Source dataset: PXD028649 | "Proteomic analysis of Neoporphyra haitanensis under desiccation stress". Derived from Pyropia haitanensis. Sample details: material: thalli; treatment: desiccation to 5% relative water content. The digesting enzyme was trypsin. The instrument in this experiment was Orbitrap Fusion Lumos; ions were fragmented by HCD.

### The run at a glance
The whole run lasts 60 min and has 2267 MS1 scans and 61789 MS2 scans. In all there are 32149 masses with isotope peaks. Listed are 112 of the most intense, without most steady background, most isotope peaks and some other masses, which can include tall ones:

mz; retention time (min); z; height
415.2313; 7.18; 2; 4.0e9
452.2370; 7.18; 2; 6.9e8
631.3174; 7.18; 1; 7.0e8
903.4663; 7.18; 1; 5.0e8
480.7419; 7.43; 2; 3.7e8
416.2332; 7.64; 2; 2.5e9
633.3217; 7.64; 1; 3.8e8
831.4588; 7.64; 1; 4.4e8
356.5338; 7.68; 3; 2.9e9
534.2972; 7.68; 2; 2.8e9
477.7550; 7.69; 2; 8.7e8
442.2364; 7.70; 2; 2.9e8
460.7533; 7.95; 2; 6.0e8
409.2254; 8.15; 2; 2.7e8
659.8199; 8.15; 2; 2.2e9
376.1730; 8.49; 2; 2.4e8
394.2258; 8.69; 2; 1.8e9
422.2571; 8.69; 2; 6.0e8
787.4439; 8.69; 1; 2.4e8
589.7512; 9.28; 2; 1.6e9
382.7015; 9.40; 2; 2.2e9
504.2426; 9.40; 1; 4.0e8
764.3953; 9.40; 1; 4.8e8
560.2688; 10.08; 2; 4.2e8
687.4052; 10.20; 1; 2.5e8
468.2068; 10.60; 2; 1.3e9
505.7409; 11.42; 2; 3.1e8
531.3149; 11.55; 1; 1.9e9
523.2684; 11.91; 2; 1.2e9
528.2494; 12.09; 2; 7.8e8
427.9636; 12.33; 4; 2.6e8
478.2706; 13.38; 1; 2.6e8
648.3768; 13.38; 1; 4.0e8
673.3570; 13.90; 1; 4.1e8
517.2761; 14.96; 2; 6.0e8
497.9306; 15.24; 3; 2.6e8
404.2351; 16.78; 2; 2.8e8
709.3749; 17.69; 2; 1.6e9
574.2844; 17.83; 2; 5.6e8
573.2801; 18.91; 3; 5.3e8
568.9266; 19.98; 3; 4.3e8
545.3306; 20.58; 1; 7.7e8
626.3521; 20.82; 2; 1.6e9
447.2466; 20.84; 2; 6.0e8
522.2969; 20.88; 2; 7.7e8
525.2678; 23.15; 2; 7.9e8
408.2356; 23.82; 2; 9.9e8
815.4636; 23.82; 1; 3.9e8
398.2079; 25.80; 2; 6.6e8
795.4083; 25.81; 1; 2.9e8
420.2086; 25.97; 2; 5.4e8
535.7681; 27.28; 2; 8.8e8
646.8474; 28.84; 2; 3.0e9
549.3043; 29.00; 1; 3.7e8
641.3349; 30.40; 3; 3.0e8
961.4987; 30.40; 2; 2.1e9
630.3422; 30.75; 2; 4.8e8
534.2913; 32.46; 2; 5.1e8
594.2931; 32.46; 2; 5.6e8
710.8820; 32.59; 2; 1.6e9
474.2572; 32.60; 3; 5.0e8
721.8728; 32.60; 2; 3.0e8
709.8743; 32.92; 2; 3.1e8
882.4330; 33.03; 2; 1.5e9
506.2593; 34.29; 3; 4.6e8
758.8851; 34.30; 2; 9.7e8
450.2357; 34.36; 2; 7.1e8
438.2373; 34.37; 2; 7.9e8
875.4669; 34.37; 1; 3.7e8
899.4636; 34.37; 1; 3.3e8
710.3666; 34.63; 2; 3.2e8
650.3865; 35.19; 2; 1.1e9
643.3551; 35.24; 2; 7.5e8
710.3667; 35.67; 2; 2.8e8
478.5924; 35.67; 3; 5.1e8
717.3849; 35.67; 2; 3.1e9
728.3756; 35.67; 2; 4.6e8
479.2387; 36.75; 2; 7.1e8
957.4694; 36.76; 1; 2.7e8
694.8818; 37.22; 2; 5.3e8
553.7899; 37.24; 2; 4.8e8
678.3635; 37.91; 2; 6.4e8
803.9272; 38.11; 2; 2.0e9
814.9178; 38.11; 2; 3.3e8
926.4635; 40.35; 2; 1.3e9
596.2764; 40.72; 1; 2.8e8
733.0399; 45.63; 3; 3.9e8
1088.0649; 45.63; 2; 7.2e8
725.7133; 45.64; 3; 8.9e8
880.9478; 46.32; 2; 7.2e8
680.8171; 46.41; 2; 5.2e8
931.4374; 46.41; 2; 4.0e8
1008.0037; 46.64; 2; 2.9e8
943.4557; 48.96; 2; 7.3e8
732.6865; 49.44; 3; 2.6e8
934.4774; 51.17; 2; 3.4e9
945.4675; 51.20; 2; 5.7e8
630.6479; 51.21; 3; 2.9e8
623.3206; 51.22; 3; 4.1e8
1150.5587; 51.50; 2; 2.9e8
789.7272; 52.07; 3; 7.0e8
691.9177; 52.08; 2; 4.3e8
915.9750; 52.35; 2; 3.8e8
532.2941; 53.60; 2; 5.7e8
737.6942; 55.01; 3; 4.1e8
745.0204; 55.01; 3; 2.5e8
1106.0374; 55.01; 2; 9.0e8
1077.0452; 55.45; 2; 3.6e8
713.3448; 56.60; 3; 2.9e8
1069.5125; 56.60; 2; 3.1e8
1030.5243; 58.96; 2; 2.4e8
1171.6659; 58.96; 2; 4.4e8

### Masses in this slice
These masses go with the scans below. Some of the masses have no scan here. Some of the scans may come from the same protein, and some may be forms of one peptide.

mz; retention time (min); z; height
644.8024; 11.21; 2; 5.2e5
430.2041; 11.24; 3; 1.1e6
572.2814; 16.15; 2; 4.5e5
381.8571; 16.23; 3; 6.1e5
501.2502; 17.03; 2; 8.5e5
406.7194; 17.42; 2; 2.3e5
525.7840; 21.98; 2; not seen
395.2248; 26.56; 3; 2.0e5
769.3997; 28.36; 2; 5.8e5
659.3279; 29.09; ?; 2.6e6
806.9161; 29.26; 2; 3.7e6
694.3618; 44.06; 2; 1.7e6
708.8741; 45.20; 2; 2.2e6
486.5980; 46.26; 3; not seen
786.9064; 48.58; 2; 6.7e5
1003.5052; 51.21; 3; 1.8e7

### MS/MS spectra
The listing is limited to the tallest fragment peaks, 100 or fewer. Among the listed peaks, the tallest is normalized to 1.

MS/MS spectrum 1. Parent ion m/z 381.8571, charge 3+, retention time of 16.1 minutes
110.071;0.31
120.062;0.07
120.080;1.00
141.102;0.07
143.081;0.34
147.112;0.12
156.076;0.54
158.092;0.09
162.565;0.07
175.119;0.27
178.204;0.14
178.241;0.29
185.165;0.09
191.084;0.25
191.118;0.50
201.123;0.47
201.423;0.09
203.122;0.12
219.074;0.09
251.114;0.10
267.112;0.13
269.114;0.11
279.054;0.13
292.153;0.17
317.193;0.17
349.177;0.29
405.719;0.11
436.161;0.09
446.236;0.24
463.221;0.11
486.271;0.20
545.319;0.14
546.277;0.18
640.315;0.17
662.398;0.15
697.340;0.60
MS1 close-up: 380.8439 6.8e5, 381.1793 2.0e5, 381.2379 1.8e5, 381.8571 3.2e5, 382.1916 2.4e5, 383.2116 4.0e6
Peak labels: 175.119 [y1 +R] | 317.193 [y3 +AA] | 446.236 [y4 +E] | 292.153 [y5²⁺ +H] | 640.315 [y6 +G] | 697.340 [y7 +G] | 349.177 [y7²⁺] | 405.719 [y8²⁺ +L] | 463.221 [y9²⁺ +D] | 158.092 [y1-NH3] | 191.118 [a2] | 143.081 [int(AA)] | 110.071 [immonium H] | 120.080 [immonium F]
Rank 1: AFDLGGHEAAR - almost certain, 99%
Source protein: Uncharacterized protein (I4F81_003449, A0ACC3BTD1, Pyropia yezoensis)

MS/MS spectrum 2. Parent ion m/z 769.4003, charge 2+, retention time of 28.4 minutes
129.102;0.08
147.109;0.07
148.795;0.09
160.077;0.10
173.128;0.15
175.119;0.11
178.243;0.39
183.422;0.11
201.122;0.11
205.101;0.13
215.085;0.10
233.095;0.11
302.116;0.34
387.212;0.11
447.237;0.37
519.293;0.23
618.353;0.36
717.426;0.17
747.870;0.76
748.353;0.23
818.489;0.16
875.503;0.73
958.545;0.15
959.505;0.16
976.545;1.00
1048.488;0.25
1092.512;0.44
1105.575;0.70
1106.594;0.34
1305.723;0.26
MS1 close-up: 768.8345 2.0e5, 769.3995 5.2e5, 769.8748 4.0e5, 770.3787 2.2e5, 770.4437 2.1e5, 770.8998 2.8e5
Peak labels: 175.119 [y1 +R] | 519.293 [y5] | 618.353 [y6 +V] | 717.426 [y7 +V] | 875.503 [y9 +GT] | 976.545 [y10 +T] | 1105.575 [y11 +E] | 1305.723 [y13 +SL] | 233.095 [b2 +MT] | 958.545 [y10-H2O] | 959.505 [y10-NH3] | 215.085 [b2-H2O] | 302.116 [b3-H2O] | 205.101 [a2] | 173.128 [int(SL-CO)] | 201.122 [int(SL)]
Rank 1: MTSLETGTVVSGTVR - almost certain, 99%
Source protein: Uncharacterized protein (I4F81_005447, A0ACC3BYQ8, Pyropia yezoensis)

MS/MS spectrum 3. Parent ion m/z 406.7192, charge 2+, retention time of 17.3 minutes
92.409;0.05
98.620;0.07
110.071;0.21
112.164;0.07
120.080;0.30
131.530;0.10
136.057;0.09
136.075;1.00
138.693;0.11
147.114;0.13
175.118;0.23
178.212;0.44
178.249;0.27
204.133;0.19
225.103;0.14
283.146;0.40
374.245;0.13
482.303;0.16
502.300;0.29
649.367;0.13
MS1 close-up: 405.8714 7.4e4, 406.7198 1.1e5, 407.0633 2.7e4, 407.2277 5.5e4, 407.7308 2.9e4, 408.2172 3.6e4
Peak labels: 147.114 [y1 +K] | 204.133 [y2 +G] | 374.245 [y4 +AV] | 502.300 [y6 +GA] | 649.367 [y7 +F] | 283.146 [a2] | 120.080 [immonium F] | 136.075 [immonium Y]
Rank 1: YFGAAVGK - highly likely, 90%
Source protein: Uncharacterized protein (I4F81_011172, A0ACC3CFH6, Pyropia yezoensis)

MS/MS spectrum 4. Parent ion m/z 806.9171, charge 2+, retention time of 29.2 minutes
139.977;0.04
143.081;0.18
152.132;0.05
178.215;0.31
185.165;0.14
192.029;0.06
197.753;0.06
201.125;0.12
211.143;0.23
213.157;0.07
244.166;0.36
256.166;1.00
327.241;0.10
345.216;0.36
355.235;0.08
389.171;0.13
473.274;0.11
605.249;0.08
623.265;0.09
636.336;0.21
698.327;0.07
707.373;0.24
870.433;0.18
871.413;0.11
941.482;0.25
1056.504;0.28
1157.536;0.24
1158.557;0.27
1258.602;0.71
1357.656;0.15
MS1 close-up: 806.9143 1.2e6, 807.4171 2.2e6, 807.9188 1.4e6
Peak labels: 244.166 [y2 +PK] | 345.216 [y3 +T] | 473.274 [y4 +Q] | 636.336 [y5 +Y] | 707.373 [y6 +A] | 870.433 [y7 +Y] | 941.482 [y8 +A] | 1056.504 [y9 +D] | 1157.536 [y10 +T] | 1258.602 [y11 +T] | 1357.656 [y12 +V] | 143.081 [b2 +AA] | 256.166 [b3 +L] | 355.235 [b4 +V] | 327.241 [a4] | 201.125 [int(VT)] | 389.171 [int(TTDA)]
Rank 1: AALVTTDAYAYQTPK - almost certain, 99%
Source protein: Uncharacterized protein (I4F81_009910, A0ACC3CC32, Pyropia yezoensis)

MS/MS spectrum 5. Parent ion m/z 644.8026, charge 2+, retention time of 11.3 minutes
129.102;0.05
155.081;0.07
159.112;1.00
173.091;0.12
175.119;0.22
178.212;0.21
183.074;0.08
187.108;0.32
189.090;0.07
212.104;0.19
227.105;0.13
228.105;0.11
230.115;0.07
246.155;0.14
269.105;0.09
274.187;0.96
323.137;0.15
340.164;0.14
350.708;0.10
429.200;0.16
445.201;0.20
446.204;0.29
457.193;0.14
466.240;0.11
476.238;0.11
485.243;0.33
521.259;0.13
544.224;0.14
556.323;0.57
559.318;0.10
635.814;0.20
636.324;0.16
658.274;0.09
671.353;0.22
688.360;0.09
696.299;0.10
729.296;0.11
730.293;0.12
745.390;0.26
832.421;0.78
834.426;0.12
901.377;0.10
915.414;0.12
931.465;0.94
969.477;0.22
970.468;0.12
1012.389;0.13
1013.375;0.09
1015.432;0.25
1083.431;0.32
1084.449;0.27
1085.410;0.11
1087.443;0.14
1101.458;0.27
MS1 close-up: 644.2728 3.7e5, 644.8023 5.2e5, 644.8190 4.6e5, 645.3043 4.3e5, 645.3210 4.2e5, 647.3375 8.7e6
Peak labels: 175.119 [y1 +R] | 274.187 [y2 +V] | 559.318 [y5 +LGD] | 688.360 [y6 +E] | 745.390 [y7 +G] | 832.421 [y8 +S] | 969.477 [y9 +H] | 485.243 [y9²⁺] | 189.090 [b2 +ST] | 457.193 [b4 +MH] | 544.224 [b5 +S] | 730.293 [b7 +GE] | 1015.432 [b10 +LGD] | 671.353 [y6-NH3] | 476.238 [y9-H2O²⁺]
Rank 1: STMHSGELGDVR - almost certain, 99%
Source protein: AMP deaminase (AMPD, E3WH53, Pyropia yezoensis)

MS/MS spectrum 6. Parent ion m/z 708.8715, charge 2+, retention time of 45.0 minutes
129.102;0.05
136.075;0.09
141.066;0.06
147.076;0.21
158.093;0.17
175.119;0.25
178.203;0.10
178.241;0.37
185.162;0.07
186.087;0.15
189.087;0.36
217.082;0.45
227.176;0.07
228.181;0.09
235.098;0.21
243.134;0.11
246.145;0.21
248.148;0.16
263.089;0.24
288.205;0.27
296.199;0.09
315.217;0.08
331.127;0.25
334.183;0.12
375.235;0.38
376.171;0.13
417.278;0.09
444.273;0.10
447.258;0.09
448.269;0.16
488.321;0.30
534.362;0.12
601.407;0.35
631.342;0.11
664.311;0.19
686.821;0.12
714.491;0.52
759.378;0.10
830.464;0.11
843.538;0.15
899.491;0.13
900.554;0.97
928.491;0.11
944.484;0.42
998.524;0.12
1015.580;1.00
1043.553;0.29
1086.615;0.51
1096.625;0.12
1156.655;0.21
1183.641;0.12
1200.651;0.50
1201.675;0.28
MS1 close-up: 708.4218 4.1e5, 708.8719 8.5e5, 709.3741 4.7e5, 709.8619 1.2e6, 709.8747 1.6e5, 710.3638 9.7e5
Peak labels: 175.119 [y1 +R] | 288.205 [y2 +I] | 375.235 [y3 +S] | 488.321 [y4 +L] | 601.407 [y5 +L] | 714.491 [y6 +L] | 843.538 [y7 +E] | 900.554 [y8 +G] | 1015.580 [y9 +D] | 1086.615 [y10 +A] | 1200.651 [y11 +N] | 217.082 [b2 +SE] | 331.127 [b3 +N] | 158.093 [y1-NH3] | 1183.641 [y11-NH3] | 189.087 [a2] | 186.087 [int(NA)] | 227.176 [int(LL)] | 243.134 [int(EL)]
Rank 1: SENADGELLLSIR - almost certain, 99%
Source protein: Uncharacterized protein (I4F81_005447, A0ACC3BYQ8, Pyropia yezoensis)
Likely also present: MMLVNAQLDDIR (2+, m/z 709.86): 263.089 [b2] | 376.171 [b3] | 631.342 [y5] | 944.484 [y8] | 1043.553 [y9]

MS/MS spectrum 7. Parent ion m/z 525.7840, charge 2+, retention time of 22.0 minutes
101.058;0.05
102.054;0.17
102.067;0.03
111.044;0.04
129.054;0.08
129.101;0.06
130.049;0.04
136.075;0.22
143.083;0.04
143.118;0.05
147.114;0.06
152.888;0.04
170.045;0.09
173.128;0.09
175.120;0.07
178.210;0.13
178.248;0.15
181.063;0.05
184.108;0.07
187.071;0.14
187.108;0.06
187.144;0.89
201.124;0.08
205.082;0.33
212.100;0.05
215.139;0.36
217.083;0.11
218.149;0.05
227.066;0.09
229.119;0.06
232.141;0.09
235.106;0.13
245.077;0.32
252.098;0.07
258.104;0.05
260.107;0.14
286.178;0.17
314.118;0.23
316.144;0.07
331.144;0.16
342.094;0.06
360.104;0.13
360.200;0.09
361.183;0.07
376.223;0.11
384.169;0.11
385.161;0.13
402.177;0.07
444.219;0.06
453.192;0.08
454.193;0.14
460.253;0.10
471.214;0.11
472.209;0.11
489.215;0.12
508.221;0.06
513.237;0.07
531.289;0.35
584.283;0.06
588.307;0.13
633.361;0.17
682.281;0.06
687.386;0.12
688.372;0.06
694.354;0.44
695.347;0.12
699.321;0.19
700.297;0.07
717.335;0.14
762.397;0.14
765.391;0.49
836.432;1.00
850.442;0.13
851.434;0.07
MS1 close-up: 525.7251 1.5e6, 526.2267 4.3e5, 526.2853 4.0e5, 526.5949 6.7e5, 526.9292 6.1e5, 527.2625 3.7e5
Peak labels: 175.120 [y1 +R] | 232.141 [y2 +G] | 361.183 [y3 +E] | 460.253 [y4 +V] | 531.289 [y5 +A] | 694.354 [y6 +Y] | 765.391 [y7 +A] | 836.432 [y8 +A] | 215.139 [b2 +TL] | 286.178 [b3 +A] | 187.144 [a2] | 143.083 [int(AA)] | 187.071 [int(EG)] | 201.124 [int(VE-CO)] | 229.119 [int(VE)] | 235.106 [int(AY)] | 102.054 [immonium E] | 136.075 [immonium Y]
Rank 1: TLAAYAVEGR - almost certain, 99%
Source protein: Uncharacterized protein (I4F81_006909, A0ACC3C250, Pyropia yezoensis)

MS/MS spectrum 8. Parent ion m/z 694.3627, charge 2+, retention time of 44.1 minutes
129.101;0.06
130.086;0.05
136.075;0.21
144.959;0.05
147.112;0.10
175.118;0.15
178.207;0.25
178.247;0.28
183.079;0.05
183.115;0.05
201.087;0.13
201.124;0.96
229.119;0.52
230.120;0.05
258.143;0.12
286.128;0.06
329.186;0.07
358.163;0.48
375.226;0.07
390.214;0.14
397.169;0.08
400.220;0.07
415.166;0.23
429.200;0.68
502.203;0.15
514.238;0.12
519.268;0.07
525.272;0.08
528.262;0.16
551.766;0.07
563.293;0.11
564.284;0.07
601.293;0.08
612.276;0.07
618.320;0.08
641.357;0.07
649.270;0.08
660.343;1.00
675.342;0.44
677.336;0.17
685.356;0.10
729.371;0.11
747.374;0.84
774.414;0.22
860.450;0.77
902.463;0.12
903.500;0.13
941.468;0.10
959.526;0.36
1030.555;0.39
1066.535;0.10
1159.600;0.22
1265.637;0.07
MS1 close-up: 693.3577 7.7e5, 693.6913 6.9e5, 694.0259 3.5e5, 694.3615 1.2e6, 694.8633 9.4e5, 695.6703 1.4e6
Peak labels: 147.112 [y1 +K] | 375.226 [y3 +EV] | 563.293 [y5 +GM] | 660.343 [y6 +P] | 747.374 [y7 +S] | 860.450 [y8 +L] | 959.526 [y9 +V] | 1030.555 [y10 +A] | 1159.600 [y11 +E] | 229.119 [b2 +DI] | 358.163 [b3 +E] | 429.200 [b4 +A] | 528.262 [b5 +V] | 641.357 [b6 +L] | 129.101 [y1-H2O] | 130.086 [y1-NH3] | 729.371 [y7-H2O] | 201.124 [a2] | 685.356 [p-H2O²⁺] | 183.079 [int(EA-H2O)] | 201.087 [int(EA)] | 415.166 [int(PGME)] | 514.238 [int(PGMEV)]
Rank 1: DIEAVLSPGMEVK - almost certain, 99%
Source protein: Uncharacterized protein (I4F81_005447, A0ACC3BYQ8, Pyropia yezoensis)

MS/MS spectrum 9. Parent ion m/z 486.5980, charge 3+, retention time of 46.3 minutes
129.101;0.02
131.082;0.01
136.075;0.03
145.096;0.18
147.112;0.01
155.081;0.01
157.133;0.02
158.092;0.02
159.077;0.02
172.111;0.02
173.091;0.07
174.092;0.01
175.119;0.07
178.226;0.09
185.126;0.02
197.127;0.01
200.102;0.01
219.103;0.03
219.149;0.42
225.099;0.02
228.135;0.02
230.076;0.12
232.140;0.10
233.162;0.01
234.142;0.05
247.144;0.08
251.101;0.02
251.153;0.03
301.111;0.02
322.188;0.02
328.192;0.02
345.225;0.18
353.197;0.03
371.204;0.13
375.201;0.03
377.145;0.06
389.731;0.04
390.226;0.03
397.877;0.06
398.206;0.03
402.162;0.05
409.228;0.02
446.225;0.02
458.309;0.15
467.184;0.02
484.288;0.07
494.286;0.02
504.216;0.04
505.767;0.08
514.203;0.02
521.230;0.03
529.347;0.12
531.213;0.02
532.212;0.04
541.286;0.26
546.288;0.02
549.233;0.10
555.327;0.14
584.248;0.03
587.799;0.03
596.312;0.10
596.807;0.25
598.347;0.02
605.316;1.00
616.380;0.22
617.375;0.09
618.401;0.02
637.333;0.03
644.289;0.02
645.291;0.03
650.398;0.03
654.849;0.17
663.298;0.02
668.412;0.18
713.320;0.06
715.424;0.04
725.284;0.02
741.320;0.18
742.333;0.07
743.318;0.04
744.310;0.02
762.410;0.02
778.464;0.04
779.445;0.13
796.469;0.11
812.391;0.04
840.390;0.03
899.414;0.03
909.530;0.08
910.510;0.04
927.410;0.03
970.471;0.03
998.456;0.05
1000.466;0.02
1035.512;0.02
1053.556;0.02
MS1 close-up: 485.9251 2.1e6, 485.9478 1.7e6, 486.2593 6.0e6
Peak labels: 147.112 [y1 +K] | 234.142 [y2 +S] | 371.204 [y3 +H] | 484.288 [y4 +L] | 555.327 [y5 +A] | 668.412 [y6 +L] | 796.469 [y7 +Q] | 173.091 [b2 +TA] | 402.162 [b4 +DN] | 549.233 [b5 +F] | 129.101 [y1-H2O] | 353.197 [y3-H2O] | 650.398 [y6-H2O] | 778.464 [y7-H2O] | 779.445 [y7-NH3] | 389.731 [y7-H2O²⁺] | 390.226 [y7-NH3²⁺] | 155.081 [b2-H2O] | 531.213 [b5-H2O] | 532.212 [b5-NH3] | 645.291 [b6-NH3] | 145.096 [a2] | 322.188 [int(ALH)] | 375.201 [int(NFL)] | 377.145 [int(DNF)] | 174.092 [b2 13C]
Rank 1: TADNFLQLALHSK - almost certain, 99%
Source protein: Uncharacterized protein (I4F81_003251, A0ACC3BRW9, Pyropia yezoensis)

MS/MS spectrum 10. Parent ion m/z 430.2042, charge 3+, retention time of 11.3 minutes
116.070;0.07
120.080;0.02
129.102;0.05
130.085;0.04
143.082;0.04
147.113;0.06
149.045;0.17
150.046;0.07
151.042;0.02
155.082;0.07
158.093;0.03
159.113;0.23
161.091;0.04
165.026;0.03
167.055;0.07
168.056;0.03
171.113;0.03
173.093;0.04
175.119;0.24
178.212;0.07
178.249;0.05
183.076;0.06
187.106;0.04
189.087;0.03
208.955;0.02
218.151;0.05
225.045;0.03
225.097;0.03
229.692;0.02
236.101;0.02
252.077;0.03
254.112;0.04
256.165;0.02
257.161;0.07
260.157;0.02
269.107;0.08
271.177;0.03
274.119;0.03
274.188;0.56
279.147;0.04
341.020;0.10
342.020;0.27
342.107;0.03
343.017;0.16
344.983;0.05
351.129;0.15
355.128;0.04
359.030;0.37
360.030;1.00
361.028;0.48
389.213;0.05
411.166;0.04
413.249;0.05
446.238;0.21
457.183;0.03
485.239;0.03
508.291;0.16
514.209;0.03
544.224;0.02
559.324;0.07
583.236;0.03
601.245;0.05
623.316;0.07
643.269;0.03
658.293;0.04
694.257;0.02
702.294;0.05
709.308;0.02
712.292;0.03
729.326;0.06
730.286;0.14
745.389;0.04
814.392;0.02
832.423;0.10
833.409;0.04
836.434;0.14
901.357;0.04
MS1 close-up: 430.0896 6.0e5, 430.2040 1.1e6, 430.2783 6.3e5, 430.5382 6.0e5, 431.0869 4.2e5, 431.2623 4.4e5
Same neutral mass as scan 5, in a different charge state and at about the same time. The peaks in common include scan 5's b5, b7, y1, y2, y5, y7, y8 and y9²⁺.
Peak labels: 175.119 [y1 +R] | 274.188 [y2 +V] | 389.213 [y3 +D] | 446.238 [y4 +G] | 559.324 [y5 +L] | 745.389 [y7 +GE] | 832.423 [y8 +S] | 485.239 [y9²⁺ +H] | 189.087 [b2 +ST] | 457.183 [b4 +MH] | 544.224 [b5 +S] | 601.245 [b6 +G] | 730.286 [b7 +E] | 158.093 [y1-NH3] | 257.161 [y2-NH3] | 814.392 [y8-H2O] | 583.236 [b6-H2O] | 161.091 [a2] | 702.294 [a7] | 411.166 [int(HSGE)]
Rank 1: STMHSGELGDVR - almost certain, 99%
Source protein: AMP deaminase (AMPD, E3WH53, Pyropia yezoensis)

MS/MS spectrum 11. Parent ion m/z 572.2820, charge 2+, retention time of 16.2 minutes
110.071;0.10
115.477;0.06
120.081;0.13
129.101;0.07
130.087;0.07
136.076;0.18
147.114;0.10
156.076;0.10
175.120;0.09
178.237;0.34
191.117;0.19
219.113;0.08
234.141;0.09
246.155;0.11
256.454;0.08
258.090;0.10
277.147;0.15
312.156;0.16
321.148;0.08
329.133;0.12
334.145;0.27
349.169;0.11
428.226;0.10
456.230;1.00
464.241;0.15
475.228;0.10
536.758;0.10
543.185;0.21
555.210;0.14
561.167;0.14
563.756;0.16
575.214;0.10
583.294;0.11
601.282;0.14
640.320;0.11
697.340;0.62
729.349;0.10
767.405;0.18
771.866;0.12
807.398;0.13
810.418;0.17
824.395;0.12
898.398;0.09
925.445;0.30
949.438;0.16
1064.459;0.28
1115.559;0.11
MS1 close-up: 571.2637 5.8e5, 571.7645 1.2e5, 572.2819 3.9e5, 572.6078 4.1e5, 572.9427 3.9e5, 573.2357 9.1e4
Same neutral mass as scan 1, at another charge and at about the same time. Recurring here: that scan's y1, y6, y7 and y7²⁺.
Peak labels: 175.120 [y1 +R] | 246.155 [y2 +A] | 583.294 [y5 +HEA] | 640.320 [y6 +G] | 697.340 [y7 +G] | 349.169 [y7²⁺] | 810.418 [y8 +L] | 925.445 [y9 +D] | 536.758 [y10²⁺ +F] | 219.113 [b2 +AF] | 334.145 [b3 +D] | 898.398 [b9] | 428.226 [y4-H2O] | 191.117 [a2] | 563.756 [p-NH3²⁺] | 110.071 [immonium H] | 120.081 [immonium F]
Rank 1: AFDLGGHEAAR - almost certain, 99%
Source protein: Uncharacterized protein (I4F81_003449, A0ACC3BTD1, Pyropia yezoensis)

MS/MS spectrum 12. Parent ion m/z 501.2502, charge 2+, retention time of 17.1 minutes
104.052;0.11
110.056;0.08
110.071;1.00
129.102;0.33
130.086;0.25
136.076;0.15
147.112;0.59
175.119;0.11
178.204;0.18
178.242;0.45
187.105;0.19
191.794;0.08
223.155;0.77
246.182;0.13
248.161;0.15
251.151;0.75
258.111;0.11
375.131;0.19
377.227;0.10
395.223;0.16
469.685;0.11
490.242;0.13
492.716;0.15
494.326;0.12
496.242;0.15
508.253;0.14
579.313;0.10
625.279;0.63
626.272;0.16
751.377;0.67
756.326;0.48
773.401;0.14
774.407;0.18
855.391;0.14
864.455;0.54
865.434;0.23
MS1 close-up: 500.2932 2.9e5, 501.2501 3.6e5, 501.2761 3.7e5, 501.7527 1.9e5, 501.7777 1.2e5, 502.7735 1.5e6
Peak labels: 147.112 [y1 +K] | 246.182 [y2 +V] | 377.227 [y3 +M] | 251.151 [b2 +HL] | 496.242 [b4 +NM] | 625.279 [b5 +E] | 756.326 [b6 +M] | 855.391 [b7 +V] | 129.102 [y1-H2O] | 130.086 [y1-NH3] | 223.155 [a2] | 104.052 [immonium M] | 110.071 [immonium H]
Rank 1: HLNMEMVK - almost certain, 99%
Source protein: Uncharacterized protein (I4F81_000498, A0ACC3BIV8, Pyropia yezoensis)

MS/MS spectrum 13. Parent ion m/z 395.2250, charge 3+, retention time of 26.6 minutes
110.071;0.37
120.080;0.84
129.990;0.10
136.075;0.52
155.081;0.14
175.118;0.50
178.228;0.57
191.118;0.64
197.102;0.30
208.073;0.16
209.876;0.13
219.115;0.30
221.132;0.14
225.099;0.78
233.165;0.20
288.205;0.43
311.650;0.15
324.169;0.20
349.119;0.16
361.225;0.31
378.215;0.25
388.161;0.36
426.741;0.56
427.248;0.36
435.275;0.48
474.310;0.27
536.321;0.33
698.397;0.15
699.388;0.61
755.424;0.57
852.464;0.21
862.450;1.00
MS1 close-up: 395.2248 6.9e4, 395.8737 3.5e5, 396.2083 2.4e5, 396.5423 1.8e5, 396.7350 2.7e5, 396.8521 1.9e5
Peak labels: 175.118 [y1 +R] | 361.225 [y3 +SV] | 474.310 [y4 +I] | 698.397 [y6 +SH] | 755.424 [y7 +G] | 378.215 [y7²⁺] | 852.464 [y8 +P] | 426.741 [y8²⁺] | 219.115 [b2 +AF] | 191.118 [a2] | 225.099 [int(SH)] | 110.071 [immonium H] | 120.080 [immonium F]
Rank 1: AFLPGSHISVR - almost certain, 99%
Source protein: Uncharacterized protein (I4F81_005447, A0ACC3BYQ8, Pyropia yezoensis)

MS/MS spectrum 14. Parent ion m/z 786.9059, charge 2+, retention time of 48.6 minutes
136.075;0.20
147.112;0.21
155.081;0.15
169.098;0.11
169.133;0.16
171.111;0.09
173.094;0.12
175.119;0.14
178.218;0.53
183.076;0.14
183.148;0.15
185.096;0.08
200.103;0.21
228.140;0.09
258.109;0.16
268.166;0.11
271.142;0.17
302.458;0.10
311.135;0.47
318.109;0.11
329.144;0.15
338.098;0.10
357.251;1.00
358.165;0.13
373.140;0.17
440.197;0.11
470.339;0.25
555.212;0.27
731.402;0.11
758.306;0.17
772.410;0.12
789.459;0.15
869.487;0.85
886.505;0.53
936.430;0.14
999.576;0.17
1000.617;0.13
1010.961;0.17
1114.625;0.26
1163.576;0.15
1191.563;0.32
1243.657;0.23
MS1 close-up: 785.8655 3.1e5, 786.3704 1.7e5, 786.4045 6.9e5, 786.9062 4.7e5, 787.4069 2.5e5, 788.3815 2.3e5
Peak labels: 147.112 [y1 +K] | 357.251 [y3 +PL] | 470.339 [y4 +L] | 886.505 [y8] | 999.576 [y9 +L] | 1114.625 [y10 +D] | 1243.657 [y11 +E] | 329.144 [b3 +EAQ] | 869.487 [y8-NH3] | 183.076 [b2-H2O] | 311.135 [b3-H2O] | 555.212 [b5-H2O] | 173.094 [a2] | 200.103 [int(AQ)] | 258.109 [int(QE)] | 318.109 [int(GME)]
Rank 1: EAQEDLVGMELPLK with an M+1 precursor - almost certain, 99%
Source protein: Uncharacterized protein (I4F81_005447, A0ACC3BYQ8, Pyropia yezoensis)

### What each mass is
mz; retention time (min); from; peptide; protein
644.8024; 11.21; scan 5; STMHSGELGDVR; AMPD
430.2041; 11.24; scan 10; STMHSGELGDVR; AMPD
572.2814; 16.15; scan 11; AFDLGGHEAAR; Uncharacterized protein (A0ACC3BTD1)
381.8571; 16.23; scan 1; AFDLGGHEAAR; Uncharacterized protein (A0ACC3BTD1)
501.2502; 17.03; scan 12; HLNMEMVK; Uncharacterized protein (A0ACC3BIV8)
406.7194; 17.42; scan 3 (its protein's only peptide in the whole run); YFGAAVGK; Uncharacterized protein (A0ACC3CFH6) (rests on one peptide)
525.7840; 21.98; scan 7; TLAAYAVEGR; Uncharacterized protein (A0ACC3C250)
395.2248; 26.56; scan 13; AFLPGSHISVR; Uncharacterized protein (A0ACC3BYQ8)
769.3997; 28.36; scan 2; MTSLETGTVVSGTVR; Uncharacterized protein (A0ACC3BYQ8)
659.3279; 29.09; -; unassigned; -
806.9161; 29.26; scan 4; AALVTTDAYAYQTPK; Uncharacterized protein (A0ACC3CC32)
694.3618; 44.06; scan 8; DIEAVLSPGMEVK; Uncharacterized protein (A0ACC3BYQ8)
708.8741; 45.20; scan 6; SENADGELLLSIR; Uncharacterized protein (A0ACC3BYQ8)
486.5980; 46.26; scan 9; TADNFLQLALHSK; Uncharacterized protein (A0ACC3BRW9)
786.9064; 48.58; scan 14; EAQEDLVGMELPLK with an M+1 precursor; Uncharacterized protein (A0ACC3BYQ8)
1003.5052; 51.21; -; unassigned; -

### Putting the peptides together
- Scans 2, 6, 8, 13 and 14: 5 peptides of Uncharacterized protein (I4F81_005447, A0ACC3BYQ8, Pyropia yezoensis). These scans cover residues 149-161, 203-213, 215-228, 252-266 and 296-308 of its 416 residues.